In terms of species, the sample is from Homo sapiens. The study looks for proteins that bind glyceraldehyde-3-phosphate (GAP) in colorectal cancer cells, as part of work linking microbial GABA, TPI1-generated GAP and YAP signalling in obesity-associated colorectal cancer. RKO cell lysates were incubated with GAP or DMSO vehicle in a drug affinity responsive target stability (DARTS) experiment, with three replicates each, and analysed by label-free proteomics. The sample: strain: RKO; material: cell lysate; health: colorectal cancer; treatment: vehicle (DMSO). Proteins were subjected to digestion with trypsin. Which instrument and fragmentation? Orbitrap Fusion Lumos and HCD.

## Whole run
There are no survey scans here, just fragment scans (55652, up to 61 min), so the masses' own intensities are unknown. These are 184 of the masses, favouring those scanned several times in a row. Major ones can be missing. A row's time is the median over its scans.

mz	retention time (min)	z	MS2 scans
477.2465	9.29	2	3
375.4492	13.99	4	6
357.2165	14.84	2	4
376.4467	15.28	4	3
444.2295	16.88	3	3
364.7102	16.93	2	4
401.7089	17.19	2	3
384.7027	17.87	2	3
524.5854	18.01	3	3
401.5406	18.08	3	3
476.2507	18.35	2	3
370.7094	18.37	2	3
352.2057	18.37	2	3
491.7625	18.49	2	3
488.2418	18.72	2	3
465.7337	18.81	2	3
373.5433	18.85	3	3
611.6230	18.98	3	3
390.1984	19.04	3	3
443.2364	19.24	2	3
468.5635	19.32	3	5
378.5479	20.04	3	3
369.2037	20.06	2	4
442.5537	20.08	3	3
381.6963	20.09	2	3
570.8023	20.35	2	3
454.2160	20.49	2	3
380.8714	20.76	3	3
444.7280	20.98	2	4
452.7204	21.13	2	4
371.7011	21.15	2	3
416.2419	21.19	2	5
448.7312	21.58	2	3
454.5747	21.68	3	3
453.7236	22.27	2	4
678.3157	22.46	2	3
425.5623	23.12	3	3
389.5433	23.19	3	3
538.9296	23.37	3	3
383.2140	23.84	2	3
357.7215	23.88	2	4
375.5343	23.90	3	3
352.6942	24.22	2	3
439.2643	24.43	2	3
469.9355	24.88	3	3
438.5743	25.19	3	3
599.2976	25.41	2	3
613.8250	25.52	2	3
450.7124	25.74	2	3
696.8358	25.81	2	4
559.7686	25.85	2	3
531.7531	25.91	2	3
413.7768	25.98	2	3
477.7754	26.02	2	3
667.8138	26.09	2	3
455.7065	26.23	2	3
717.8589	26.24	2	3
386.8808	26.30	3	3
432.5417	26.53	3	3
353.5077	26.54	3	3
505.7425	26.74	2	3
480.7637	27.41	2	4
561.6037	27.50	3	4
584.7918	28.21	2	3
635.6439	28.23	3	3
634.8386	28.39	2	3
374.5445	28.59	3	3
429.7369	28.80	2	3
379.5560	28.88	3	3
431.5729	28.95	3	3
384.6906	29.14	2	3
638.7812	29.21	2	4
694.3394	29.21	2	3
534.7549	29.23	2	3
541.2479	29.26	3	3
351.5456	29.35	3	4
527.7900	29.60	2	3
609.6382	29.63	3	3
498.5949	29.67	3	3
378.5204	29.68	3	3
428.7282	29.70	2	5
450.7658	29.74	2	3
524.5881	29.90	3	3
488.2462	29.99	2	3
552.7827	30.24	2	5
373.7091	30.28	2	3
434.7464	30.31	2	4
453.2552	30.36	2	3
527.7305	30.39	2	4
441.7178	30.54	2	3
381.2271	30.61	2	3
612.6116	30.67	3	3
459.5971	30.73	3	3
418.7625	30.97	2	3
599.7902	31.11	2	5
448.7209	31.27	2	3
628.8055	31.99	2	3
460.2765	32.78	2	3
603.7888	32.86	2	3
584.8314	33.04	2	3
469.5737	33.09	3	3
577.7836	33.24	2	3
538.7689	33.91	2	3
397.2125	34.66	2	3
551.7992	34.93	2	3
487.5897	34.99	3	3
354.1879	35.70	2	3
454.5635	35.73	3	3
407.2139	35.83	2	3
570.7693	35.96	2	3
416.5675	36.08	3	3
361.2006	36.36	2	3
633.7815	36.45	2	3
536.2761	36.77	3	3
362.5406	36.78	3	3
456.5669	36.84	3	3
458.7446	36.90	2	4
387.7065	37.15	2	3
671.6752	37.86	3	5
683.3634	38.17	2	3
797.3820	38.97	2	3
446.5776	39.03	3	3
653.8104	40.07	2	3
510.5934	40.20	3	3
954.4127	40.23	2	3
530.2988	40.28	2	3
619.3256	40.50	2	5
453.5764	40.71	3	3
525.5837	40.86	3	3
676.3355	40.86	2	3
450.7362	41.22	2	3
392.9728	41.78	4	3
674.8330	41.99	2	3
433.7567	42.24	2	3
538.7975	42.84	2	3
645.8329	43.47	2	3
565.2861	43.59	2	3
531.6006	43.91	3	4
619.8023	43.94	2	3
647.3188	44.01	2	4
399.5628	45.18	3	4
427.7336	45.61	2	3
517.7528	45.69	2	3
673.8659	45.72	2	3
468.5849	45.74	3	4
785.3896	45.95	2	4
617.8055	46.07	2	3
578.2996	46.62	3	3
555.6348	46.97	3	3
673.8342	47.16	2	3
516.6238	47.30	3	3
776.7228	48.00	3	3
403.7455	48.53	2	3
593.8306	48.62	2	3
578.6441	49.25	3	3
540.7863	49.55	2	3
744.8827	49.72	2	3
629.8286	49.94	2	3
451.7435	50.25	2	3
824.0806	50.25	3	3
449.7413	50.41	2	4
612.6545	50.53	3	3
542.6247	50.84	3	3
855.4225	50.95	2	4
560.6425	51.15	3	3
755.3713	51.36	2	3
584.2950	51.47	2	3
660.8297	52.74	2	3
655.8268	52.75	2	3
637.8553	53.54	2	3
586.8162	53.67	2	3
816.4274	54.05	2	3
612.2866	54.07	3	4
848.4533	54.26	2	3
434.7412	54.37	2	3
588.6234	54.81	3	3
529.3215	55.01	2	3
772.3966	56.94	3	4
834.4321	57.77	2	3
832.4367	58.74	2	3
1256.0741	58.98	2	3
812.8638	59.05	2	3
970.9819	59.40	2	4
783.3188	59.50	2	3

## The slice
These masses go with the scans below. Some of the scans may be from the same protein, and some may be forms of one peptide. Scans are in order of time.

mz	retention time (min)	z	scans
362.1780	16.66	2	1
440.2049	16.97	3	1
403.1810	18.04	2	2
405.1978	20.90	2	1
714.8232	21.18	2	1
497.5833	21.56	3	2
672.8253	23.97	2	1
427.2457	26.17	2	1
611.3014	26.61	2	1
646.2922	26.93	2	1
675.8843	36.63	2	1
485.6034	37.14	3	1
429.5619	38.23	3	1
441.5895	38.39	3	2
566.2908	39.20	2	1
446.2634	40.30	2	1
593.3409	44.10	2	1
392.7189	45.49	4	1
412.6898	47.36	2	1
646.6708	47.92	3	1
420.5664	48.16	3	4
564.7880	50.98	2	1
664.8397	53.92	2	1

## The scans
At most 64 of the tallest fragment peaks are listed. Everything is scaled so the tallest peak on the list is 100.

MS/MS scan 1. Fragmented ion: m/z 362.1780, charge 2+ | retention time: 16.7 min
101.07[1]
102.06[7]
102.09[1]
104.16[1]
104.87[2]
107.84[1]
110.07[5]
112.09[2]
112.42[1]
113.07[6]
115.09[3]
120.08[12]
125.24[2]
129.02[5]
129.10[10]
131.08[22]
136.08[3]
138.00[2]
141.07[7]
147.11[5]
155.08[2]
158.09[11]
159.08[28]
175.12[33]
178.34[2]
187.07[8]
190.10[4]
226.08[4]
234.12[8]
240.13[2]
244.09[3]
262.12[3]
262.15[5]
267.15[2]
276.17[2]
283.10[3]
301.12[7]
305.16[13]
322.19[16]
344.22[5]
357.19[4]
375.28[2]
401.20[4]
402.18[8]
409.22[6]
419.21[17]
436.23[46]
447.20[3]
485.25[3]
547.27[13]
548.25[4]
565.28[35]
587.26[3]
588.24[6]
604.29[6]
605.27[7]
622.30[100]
Match: TGAMTSR
Match confidence: about even
Close rivals: none found
Protein: Isoform 7 of Polyglutamine-binding protein 1 (PQBP1, O60828-7), if the peptide is right
Peak assignments:
y1 175.12
y2 262.15
y5 565.28
y6 622.30
b2 159.08
y1-NH3 158.09
y5-H2O 547.27
y5-NH3 548.25
y6-H2O 604.29
y6-NH3 605.27
b2-H2O 141.07
a2 131.08
Imm-R-NH3 112.09

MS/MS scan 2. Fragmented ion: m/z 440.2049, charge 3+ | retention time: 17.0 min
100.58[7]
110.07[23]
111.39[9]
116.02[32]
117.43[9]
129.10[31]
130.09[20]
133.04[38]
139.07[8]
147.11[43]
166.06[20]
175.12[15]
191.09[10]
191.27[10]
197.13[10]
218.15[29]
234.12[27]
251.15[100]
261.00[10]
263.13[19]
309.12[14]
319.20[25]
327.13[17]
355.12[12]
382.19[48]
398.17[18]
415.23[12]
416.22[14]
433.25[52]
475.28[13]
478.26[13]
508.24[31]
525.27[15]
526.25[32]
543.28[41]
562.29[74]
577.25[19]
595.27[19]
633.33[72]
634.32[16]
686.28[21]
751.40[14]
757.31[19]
Match: IHMGSC[Carbamidomethyl]AENTAK
Match confidence: almost certain
Close rivals: none found
Protein: Acetyl-CoA acetyltransferase, mitochondrial (ACAT1, P24752)
Peak assignments:
y1 147.11
y2 218.15
y3 319.20
y4 433.25
y5 562.29
y6 633.33
b2 251.15
b3 382.19
b5 526.25
b6 686.28
b7 757.31
y1-H2O 129.10
y1-NH3 130.09
y4-H2O 415.23
y4-NH3 416.22
b5-H2O 508.24
Imm-H 110.07
Imm-C(cam) 133.04

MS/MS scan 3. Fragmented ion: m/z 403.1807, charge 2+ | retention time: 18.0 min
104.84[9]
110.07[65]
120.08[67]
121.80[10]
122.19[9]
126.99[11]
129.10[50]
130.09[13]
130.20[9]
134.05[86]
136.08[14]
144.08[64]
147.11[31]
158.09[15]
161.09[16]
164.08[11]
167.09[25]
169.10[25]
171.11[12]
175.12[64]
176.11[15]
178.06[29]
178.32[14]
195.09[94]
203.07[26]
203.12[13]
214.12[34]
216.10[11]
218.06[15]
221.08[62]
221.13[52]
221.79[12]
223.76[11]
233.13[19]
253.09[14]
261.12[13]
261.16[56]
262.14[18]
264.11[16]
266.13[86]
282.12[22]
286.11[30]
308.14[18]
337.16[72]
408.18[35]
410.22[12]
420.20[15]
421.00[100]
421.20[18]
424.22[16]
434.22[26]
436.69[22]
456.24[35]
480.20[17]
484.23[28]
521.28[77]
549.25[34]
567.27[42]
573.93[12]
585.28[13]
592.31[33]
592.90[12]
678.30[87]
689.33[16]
Match: GHAAFTSD
Match confidence: almost certain
Close rivals: none found
Protein: Glutathione reductase, mitochondrial (GSR, P00390)
Peak assignments:
y1 134.05
y2 221.08
b2 195.09
b3 266.13
b4 337.16
b5 484.23
b6 585.28
y2-H2O 203.07
b6-H2O 567.27
a2 167.09
a5 456.24
Imm-H 110.07
Imm-F 120.08

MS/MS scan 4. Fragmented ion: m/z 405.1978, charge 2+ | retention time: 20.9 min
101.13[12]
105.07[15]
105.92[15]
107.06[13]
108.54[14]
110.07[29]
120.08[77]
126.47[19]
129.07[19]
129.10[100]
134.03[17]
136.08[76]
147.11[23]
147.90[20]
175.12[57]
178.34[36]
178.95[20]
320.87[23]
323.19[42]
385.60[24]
Match: no peptide assigned

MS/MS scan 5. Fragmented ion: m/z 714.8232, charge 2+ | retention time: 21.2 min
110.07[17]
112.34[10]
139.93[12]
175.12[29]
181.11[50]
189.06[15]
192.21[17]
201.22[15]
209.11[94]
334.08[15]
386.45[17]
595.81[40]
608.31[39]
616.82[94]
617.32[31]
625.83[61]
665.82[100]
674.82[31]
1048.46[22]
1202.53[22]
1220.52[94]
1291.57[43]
Match: HATAEEVEEEER
Match confidence: highly likely
Close rivals: none found
Protein: Ribosome biogenesis protein BRX1 homolog (BRIX1, Q8TDN6)
Peak assignments:
y1 175.12
y8 1048.46
y10 1220.52
y11 1291.57
b2 209.11
y10-H2O 1202.53
a2 181.11
Imm-H 110.07

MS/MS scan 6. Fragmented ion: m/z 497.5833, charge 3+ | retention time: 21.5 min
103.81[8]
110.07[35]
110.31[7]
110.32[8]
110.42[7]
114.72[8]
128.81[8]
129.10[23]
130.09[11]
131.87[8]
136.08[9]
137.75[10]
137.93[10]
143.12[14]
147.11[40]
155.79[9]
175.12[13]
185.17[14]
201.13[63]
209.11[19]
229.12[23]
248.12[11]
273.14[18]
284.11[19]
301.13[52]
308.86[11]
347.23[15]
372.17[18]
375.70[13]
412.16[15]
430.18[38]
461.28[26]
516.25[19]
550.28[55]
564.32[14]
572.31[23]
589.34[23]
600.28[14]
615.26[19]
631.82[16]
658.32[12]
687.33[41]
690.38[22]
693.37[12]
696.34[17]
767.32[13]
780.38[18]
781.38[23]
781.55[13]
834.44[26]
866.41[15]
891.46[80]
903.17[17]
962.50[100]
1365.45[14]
Match: VEYHAGGSTQNSIK
Match confidence: almost certain
Close rivals: none found
Protein: Adenosine kinase (ADK, P55263)
Peak assignments:
y1 147.11
y3 347.23
y4 461.28
y5 589.34
y6 690.38
y8 834.44
y9 891.46
y10 962.50
y11 2+ 550.28
y12 2+ 631.82
y13 2+ 696.34
b2 229.12
b5 600.28
y1-H2O 129.10
y1-NH3 130.09
y5-NH3 572.31
y13-H2O 2+ 687.33
a2 201.13
HA internal 209.11
YH-CO internal 273.14
YH internal 301.13
YHA internal 372.17
Imm-H 110.07
Imm-Y 136.08

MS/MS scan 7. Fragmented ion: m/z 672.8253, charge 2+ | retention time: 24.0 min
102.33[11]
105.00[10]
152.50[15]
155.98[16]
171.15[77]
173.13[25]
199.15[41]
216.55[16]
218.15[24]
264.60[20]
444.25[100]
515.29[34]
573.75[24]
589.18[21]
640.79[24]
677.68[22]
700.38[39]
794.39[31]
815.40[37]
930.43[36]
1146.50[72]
Match: VVTDDDGQAPEAK
Match confidence: almost certain
Close rivals: none found
Protein: Adipocyte plasma membrane-associated protein (APMAP, Q9HDC9)
Peak assignments:
y2 218.15
y4 444.25
y5 515.29
y7 700.38
y8 815.40
y9 930.43
y11 1146.50
y11 2+ 573.75
b2 199.15
a2 171.15

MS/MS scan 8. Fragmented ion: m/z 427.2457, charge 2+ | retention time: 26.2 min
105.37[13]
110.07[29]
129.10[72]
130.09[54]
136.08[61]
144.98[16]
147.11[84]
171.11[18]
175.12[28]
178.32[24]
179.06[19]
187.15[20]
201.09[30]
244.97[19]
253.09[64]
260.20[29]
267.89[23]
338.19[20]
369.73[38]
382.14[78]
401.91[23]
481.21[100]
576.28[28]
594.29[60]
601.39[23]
Match: HDLDIIK
Match confidence: more likely than not
Close rivals: none found
Protein: Ran-binding protein 6 (RANBP6, O60518), if the peptide is right
Peak assignments:
y1 147.11
y2 260.20
y5 601.39
b2 253.09
b4 481.21
b5 594.29
y1-H2O 129.10
y1-NH3 130.09
b5-H2O 576.28
a3 338.19
Imm-H 110.07

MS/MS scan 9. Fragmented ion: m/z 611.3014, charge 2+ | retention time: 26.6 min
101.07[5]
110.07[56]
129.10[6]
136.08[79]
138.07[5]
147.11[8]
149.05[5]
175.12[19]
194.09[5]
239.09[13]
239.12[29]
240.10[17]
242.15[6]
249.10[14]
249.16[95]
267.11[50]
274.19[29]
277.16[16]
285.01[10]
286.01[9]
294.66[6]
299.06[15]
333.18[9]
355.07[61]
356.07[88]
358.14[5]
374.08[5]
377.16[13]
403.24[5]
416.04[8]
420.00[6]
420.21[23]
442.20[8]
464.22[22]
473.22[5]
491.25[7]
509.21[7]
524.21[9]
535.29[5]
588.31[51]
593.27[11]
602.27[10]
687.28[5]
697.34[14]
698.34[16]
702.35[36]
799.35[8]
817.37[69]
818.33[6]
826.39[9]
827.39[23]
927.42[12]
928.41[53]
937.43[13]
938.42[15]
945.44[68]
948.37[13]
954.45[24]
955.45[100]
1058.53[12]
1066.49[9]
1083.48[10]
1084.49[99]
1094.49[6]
Match: YLQDNPASGEK
Match confidence: highly likely
Close rivals: none found
Protein: Lanosterol 14-alpha demethylase (CYP51A1, Q16850)
Peak assignments:
y1 147.11
y3 333.18
y4 420.21
y5 491.25
y6 588.31
y6 2+ 294.66
y7 702.35
y8 817.37
y9 945.44
y9 2+ 473.22
y10 1058.53
b2 277.16
y1-H2O 129.10
y9-H2O 927.42
y9-H2O 2+ 464.22
a2 249.16
QDN internal 358.14
PASGE internal 442.20
Imm-Q 101.07
Imm-Y 136.08
Another precursor seems to contribute: HEQEYMEVR/2 at m/z 610.78, with y1 175.12, b2 267.11, y2 274.19, y3 403.24, b4 524.21, b5 687.28, y5 697.34, y6 826.39, y8 1083.48

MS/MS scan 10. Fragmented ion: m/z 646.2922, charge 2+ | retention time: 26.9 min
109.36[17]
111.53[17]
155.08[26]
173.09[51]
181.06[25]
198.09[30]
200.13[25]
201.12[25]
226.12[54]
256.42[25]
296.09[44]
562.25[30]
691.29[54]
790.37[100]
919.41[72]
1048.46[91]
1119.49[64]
Match: ATAEEVEEEER
Match confidence: almost certain
Close rivals: none found
Protein: Ribosome biogenesis protein BRX1 homolog (BRIX1, Q8TDN6)
Peak assignments:
y4 562.25
y5 691.29
y6 790.37
y7 919.41
y8 1048.46
y9 1119.49
b2 173.09
b2-H2O 155.08
b3-H2O 226.12

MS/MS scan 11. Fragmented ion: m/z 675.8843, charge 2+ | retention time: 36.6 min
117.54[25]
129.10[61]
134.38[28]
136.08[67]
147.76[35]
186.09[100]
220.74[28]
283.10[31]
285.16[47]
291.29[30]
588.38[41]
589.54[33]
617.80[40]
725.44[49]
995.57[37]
Match: ANVAGNVHGGTILK
Match confidence: highly likely
Close rivals: none found
Protein: Cytosolic acyl coenzyme A thioester hydrolase (ACOT7, O00154)
Peak assignments:
y6 588.38
y7 725.44
y10 995.57
b2 186.09
b3 285.16
y1-H2O 129.10

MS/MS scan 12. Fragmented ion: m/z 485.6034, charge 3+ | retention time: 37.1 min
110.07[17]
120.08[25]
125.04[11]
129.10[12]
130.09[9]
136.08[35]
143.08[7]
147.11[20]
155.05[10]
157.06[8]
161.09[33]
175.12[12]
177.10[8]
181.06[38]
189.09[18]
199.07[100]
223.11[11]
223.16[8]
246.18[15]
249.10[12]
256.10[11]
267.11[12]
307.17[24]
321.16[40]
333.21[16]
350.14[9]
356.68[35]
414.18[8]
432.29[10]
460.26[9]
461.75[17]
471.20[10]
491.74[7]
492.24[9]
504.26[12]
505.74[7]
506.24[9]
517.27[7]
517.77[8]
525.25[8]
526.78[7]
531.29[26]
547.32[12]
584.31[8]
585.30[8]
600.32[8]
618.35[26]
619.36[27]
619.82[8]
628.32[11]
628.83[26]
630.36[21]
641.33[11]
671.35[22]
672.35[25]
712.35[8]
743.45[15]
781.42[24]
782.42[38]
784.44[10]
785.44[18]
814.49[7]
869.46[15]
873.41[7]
Match: RPYSHALVAGIDR
Match confidence: almost certain
Close rivals: none found
Protein: Large ribosomal subunit protein eL27 (RPL27, P61353)
Peak assignments:
y1 175.12
y4 460.26
y5 531.29
y6 630.36
y7 743.45
y8 814.49
b4 504.26
b5 641.33
b5 2+ 321.16
b6 712.35
b6 2+ 356.68
y6-NH3 2+ 307.17
Imm-H 110.07
Imm-Y 136.08

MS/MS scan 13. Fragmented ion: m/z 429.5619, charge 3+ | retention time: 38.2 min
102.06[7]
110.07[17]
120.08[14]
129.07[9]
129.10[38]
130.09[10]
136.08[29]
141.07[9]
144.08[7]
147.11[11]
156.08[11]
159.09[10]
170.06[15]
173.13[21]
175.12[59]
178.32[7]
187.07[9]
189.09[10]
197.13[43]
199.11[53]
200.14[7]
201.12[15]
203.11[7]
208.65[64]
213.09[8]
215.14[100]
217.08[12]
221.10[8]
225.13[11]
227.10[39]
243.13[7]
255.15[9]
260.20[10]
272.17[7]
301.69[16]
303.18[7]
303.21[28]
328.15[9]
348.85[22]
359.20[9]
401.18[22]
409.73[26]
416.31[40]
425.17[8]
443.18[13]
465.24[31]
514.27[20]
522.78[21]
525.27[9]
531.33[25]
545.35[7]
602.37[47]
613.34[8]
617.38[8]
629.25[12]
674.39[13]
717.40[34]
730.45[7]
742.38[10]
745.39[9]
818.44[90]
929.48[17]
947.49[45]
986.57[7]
Match: ELPETDADLKR
Match confidence: almost certain
Close rivals: none found
Protein: Histone PARylation factor 1 (HPF1, Q9NWY4) (or a close relative)
Peak assignments:
y1 175.12
y2 303.21
y3 416.31
y3 2+ 208.65
y4 531.33
y5 602.37
y5 2+ 301.69
y6 717.40
y6 2+ 359.20
y7 818.44
y7 2+ 409.73
y8 947.49
y9 2+ 522.78
y9 3+ 348.85
b2 243.13
y3-NH3 2+ 200.14
y8-H2O 929.48
y8-H2O 2+ 465.24
y9-NH3 2+ 514.27
b2-H2O 225.13
a1 102.06
a2 215.14
DA internal 187.07
TD-CO internal 189.09
PE-CO internal 199.11
TD internal 217.08
PE internal 227.10
PET internal 328.15
PETD internal 443.18
PETDAD internal 629.25
Another precursor seems to contribute: REDLVEEIKR/3 at m/z 429.58, with b3 401.18, y4 545.35, b5 613.34, y5 674.39, b6 742.38

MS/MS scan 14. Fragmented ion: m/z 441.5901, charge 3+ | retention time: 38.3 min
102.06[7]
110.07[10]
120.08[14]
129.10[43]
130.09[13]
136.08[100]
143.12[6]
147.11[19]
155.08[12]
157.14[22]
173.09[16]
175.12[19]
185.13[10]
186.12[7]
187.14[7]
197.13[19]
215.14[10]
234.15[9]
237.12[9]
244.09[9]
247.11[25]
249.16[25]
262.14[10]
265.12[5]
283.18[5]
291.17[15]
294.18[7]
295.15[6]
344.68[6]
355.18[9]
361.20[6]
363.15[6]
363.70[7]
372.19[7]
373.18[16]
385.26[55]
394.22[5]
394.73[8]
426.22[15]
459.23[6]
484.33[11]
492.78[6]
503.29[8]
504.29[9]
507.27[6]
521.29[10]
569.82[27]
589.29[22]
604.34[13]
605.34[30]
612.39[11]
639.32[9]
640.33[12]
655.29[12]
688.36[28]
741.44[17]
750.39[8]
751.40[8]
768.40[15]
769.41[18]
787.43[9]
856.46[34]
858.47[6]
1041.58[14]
Match: LAPGKDEQVPIR
Match confidence: almost certain
Close rivals: none found
Protein: Solute carrier family 52, riboflavin transporter, member 2 (SLC52A2, Q9HAB3)
Peak assignments:
y1 175.12
y3 385.26
y4 484.33
y5 612.39
y6 741.44
y7 856.46
y8 2+ 492.78
y9 1041.58
y9 2+ 521.29
y10 2+ 569.82
y11 2+ 605.34
b2 185.13
a2 157.14
PGK internal 283.18
KDE internal 373.18
Imm-E 102.06

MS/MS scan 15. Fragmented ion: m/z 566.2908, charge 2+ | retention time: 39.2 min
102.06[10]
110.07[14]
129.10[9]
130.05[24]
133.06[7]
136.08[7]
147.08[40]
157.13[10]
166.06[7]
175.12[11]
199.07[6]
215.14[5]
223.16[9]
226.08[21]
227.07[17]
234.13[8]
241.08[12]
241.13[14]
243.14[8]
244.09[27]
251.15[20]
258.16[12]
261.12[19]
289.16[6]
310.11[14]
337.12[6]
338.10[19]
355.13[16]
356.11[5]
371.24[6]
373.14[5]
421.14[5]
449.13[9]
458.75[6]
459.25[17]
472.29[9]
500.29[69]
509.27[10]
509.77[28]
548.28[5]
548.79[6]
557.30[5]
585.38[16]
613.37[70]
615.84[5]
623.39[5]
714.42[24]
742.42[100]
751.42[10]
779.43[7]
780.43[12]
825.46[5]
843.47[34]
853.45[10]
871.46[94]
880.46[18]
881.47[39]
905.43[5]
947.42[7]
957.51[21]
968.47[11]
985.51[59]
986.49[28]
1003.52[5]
Match: TRLELEENQ
Match confidence: almost certain
Close rivals: none found
Protein: ATP-binding cassette sub-family F member 2 (ABCF2, Q9UG63)
Peak assignments:
y1 147.08
y2 261.12
b2 258.16
b3 371.24
b4 500.29
b5 613.37
b6 742.42
b7 871.46
b8 985.51
y1-NH3 130.05
y2-NH3 244.09
y3-NH3 373.14
b2-NH3 241.13
b7-H2O 853.45
b8-NH3 968.47
a4 472.29
a5 585.38
a6 714.42
a7 843.47
a8 957.51
LE-CO internal 215.14
LE internal 243.14
Imm-E 102.06

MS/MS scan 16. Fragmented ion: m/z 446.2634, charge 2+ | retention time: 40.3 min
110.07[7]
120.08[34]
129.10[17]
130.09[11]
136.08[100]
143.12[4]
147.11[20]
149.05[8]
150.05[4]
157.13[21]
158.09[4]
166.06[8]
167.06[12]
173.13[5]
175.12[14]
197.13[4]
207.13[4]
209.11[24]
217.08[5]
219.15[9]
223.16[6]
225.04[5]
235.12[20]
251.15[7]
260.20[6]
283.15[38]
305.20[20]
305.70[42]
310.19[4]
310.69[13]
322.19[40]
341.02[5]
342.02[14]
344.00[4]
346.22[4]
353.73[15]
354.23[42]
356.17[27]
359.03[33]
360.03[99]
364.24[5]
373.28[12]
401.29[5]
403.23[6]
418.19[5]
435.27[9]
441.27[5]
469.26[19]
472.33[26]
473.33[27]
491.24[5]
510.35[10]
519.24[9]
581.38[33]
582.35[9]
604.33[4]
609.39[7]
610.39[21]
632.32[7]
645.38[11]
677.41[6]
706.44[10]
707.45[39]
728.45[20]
Match: YFAHIIK
Match confidence: almost certain
Close rivals: none found
Protein: AMP deaminase 2 (AMPD2, Q01433)
Peak assignments:
y1 147.11
y2 260.20
y3 373.28
y4 510.35
y5 581.38
y6 728.45
b4 519.24
b5 632.32
y1-H2O 129.10
y1-NH3 130.09
a2 283.15
a4 491.24
a5 604.33
AHI internal 322.19
FAH internal 356.17
HII internal 364.24
AHII internal 435.27
FAHI internal 469.26
Imm-H 110.07
Imm-F 120.08
Imm-Y 136.08

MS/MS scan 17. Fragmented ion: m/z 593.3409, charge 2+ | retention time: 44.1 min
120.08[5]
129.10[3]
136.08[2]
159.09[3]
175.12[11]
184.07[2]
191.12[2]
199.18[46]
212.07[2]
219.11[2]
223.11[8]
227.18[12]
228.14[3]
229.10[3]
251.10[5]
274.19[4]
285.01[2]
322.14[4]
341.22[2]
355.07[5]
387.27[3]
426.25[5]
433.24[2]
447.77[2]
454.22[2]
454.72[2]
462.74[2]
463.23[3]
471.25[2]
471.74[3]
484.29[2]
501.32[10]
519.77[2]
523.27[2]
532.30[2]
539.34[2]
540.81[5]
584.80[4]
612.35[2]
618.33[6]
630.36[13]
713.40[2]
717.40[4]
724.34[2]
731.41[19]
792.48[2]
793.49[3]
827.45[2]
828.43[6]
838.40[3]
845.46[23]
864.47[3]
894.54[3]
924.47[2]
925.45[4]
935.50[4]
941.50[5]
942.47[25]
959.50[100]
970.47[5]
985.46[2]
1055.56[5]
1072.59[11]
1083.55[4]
Match: IINNTENLVR
Match confidence: almost certain
Close rivals: none found
Protein: Phosphoserine aminotransferase (PSAT1, Q9Y617)
Peak assignments:
y1 175.12
y2 274.19
y3 387.27
y4 501.32
y5 630.36
y6 731.41
y7 845.46
y8 959.50
y9 1072.59
b2 227.18
b3 341.22
y4-NH3 484.29
y5-H2O 612.35
y6-H2O 713.40
y7-H2O 827.45
y7-NH3 828.43
y8-H2O 941.50
y8-NH3 942.47
y8-H2O 2+ 471.25
y8-NH3 2+ 471.74
y9-NH3 1055.56
a2 199.18
IN internal 228.14
NN internal 229.10

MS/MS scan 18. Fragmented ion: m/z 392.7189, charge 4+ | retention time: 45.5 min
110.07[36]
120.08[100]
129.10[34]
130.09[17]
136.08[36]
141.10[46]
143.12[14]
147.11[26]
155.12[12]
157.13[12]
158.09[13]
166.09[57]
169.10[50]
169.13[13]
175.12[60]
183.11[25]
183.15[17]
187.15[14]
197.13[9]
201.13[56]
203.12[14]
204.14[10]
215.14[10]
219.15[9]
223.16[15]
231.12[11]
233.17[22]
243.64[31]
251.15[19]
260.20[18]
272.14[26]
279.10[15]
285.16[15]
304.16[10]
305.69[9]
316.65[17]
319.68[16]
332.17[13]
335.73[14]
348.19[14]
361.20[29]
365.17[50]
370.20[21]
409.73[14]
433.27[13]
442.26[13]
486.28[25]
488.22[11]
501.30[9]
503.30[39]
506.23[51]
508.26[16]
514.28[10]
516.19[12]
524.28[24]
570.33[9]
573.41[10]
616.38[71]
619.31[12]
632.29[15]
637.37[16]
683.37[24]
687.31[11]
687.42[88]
Match: HLHIHTPLLDSER
Match confidence: almost certain
Close rivals: none found
Protein: Receptor-interacting serine/threonine-protein kinase 2 (RIPK2, O43353)
Peak assignments:
y1 175.12
y2 304.16
y4 506.23
y5 619.31
b2 251.15
b4 501.30
b5 2+ 319.68
b6 2+ 370.20
y1-NH3 158.09
y4-H2O 488.22
b6-H2O 2+ 361.20
b7-H2O 2+ 409.73
a2 223.16
Imm-H 110.07

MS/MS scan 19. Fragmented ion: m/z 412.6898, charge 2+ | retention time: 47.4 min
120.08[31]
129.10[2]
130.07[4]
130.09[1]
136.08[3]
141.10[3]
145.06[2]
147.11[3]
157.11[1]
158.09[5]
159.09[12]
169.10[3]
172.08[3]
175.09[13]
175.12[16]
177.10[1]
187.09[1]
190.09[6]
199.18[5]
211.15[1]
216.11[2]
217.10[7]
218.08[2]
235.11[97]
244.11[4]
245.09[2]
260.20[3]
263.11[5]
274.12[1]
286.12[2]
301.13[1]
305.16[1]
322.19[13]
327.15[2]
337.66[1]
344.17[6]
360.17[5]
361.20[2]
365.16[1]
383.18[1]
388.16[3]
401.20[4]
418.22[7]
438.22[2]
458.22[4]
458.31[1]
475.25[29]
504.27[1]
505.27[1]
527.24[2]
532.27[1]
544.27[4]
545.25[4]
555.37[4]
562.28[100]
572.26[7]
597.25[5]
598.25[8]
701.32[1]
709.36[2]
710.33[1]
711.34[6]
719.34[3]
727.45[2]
Match: DFSGGWR
Match confidence: almost certain
Close rivals: none found
Protein: ATP-binding cassette sub-family F member 2 (ABCF2, Q9UG63)
Peak assignments:
y1 175.12
y2 361.20
y3 418.22
y4 475.25
y5 562.28
b2 263.11
y1-H2O 157.11
y1-NH3 158.09
y2-NH3 344.17
y3-NH3 401.20
y4-NH3 458.22
y5-H2O 544.27
y5-NH3 545.25
b2-H2O 245.09
a2 235.11
SG internal 145.06
GW-CO internal 216.11
GW internal 244.11
GGW internal 301.13
SGGW internal 388.16
Imm-F 120.08
Imm-W 159.09

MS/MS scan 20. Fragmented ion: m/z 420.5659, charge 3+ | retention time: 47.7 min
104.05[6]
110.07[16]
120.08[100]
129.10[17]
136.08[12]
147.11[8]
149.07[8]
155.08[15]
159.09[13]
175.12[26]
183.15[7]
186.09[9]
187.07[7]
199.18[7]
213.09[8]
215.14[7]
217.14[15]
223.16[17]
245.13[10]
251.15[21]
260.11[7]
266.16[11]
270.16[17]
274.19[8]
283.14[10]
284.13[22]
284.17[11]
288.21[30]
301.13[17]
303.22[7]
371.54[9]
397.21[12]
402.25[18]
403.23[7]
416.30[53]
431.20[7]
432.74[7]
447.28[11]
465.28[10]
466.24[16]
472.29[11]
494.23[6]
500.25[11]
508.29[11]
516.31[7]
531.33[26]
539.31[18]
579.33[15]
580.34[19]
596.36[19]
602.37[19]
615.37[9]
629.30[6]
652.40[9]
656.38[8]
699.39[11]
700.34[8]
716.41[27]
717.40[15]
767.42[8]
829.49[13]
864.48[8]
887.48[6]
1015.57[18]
Match: FPGQ[Deamidated]LNADLRK
Match confidence: highly likely
Close rivals: none found
Protein: Tubulin beta-4B chain (TUBB4B, P68371) (or a close relative)
Peak assignments:
y1 147.11
y2 303.22
y3 416.30
y4 531.33
y4 2+ 266.16
y5 602.37
y6 716.41
y7 829.49
y9 1015.57
y9 2+ 508.29
y10 3+ 371.54
b2 245.13
b4 431.20
y1-H2O 129.10
y6-NH3 699.39
a2 217.14
PGQ[Deamidated] internal 284.13
PGQ[Deamidated]L internal 397.21
Imm-F 120.08

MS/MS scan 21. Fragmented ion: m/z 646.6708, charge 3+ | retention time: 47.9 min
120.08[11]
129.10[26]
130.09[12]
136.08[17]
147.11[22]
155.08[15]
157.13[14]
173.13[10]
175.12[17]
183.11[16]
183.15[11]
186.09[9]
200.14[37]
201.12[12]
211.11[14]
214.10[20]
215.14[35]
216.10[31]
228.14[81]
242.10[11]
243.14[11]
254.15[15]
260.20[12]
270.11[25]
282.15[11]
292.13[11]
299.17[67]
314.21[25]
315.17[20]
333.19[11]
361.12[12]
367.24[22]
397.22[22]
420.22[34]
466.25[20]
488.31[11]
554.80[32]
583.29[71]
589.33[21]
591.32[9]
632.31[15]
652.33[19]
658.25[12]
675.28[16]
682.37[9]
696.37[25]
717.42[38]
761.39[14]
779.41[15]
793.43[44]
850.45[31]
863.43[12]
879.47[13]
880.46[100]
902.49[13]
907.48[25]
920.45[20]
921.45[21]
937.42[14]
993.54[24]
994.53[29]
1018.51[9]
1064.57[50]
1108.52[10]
Match: KSQ[Deamidated]VFSTAADGQTQVEIK
Match confidence: highly likely
Close rivals: none found
Protein: Stress-70 protein, mitochondrial (HSPA9, P38646)
Peak assignments:
y1 147.11
y2 260.20
y4 488.31
y6 717.42
y8 902.49
b5 591.32
b7 779.41
b9 921.45
y1-H2O 129.10
y1-NH3 130.09
b7-H2O 761.39
Imm-F 120.08

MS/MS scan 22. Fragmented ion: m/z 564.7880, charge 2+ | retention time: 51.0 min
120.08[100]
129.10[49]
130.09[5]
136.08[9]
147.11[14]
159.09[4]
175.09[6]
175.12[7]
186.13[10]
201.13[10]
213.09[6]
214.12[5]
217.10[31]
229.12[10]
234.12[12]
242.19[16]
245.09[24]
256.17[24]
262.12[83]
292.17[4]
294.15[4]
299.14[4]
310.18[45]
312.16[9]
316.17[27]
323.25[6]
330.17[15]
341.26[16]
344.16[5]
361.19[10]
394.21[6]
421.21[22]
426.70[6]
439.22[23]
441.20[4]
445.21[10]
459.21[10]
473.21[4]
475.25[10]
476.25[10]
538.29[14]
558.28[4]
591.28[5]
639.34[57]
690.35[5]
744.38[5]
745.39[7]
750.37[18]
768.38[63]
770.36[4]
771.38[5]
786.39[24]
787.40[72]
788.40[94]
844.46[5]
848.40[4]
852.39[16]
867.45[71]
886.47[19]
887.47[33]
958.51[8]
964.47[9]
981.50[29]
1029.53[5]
Match: FNVETVEYK
Match confidence: almost certain
Close rivals: none found
Protein: ADP-ribosylation factor 1 (ARF1, P84077) (or a close relative)
Peak assignments:
y1 147.11
y2 310.18
y3 439.22
y4 538.29
y5 639.34
y6 768.38
y7 867.45
y8 981.50
b2 262.12
b3 361.19
b5 591.28
b6 690.35
y1-H2O 129.10
y1-NH3 130.09
y2-H2O 292.17
y3-H2O 421.21
y6-H2O 750.37
y8-NH3 964.47
b2-NH3 245.09
b3-NH3 344.16
b4-NH3 473.21
a2 234.12
NV-CO internal 186.13
TV internal 201.13
NV internal 214.12
VE internal 229.12
VET-H2O internal 312.16
VET internal 330.17
ETVE internal 459.21
Imm-F 120.08
Imm-Y 136.08

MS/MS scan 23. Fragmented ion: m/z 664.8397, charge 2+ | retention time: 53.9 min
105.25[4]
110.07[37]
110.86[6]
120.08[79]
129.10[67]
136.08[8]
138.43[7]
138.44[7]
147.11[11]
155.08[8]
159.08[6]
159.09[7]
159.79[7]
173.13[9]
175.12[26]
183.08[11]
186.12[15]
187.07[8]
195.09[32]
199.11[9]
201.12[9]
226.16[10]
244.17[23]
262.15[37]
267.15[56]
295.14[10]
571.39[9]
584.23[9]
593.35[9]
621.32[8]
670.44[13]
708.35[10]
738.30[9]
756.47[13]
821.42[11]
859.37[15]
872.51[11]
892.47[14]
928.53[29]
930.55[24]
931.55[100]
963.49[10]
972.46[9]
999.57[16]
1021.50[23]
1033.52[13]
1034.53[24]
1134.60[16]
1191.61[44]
Match: HGLEAISIMDSR
Match confidence: almost certain
Close rivals: none found
Protein: Valine--tRNA ligase (VARS1, P26640)
Peak assignments:
y1 175.12
y2 262.15
y6 708.35
y7 821.42
y8 892.47
y9 1021.50
y10 1134.60
y11 1191.61
b2 195.09
Imm-H 110.07

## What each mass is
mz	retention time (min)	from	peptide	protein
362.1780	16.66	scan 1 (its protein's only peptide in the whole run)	TGAMTSR (uncertain)	PQBP1, if the peptide is right (rests on one peptide)
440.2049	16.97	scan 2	IHMGSC[Carbamidomethyl]AENTAK	ACAT1
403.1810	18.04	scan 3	GHAAFTSD	GSR
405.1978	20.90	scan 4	not assigned	-
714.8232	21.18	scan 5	HATAEEVEEEER	BRIX1
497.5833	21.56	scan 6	VEYHAGGSTQNSIK	ADK
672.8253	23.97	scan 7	VVTDDDGQAPEAK	APMAP
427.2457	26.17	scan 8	HDLDIIK (uncertain)	RANBP6, if the peptide is right
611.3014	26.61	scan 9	YLQDNPASGEK	CYP51A1
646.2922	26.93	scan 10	ATAEEVEEEER	BRIX1
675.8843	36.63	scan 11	ANVAGNVHGGTILK	ACOT7
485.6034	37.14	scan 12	RPYSHALVAGIDR	RPL27
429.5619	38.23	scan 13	ELPETDADLKR	HPF1 (or a close relative)
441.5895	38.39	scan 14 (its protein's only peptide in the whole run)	LAPGKDEQVPIR	SLC52A2 (rests on one peptide)
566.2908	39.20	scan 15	TRLELEENQ	ABCF2
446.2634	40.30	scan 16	YFAHIIK	AMPD2
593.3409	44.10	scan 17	IINNTENLVR	PSAT1
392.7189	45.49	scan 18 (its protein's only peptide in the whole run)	HLHIHTPLLDSER	RIPK2 (rests on one peptide)
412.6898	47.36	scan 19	DFSGGWR	ABCF2
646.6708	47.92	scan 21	KSQ[Deamidated]VFSTAADGQTQVEIK	HSPA9
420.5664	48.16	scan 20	FPGQ[Deamidated]LNADLRK	TUBB4B (or a close relative)
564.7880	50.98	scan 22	FNVETVEYK	ARF1 (or a close relative)
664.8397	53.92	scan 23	HGLEAISIMDSR	VARS1

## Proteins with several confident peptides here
- Scans 5 and 10: 2 peptides of Ribosome biogenesis protein BRX1 homolog (BRIX1, Q8TDN6). These scans cover residues 33-44 of its 353 residues.
- Scans 15 and 19: 2 peptides of ATP-binding cassette sub-family F member 2 (ABCF2, Q9UG63). These scans cover residues 228-234 and 316-324 of its 623 residues.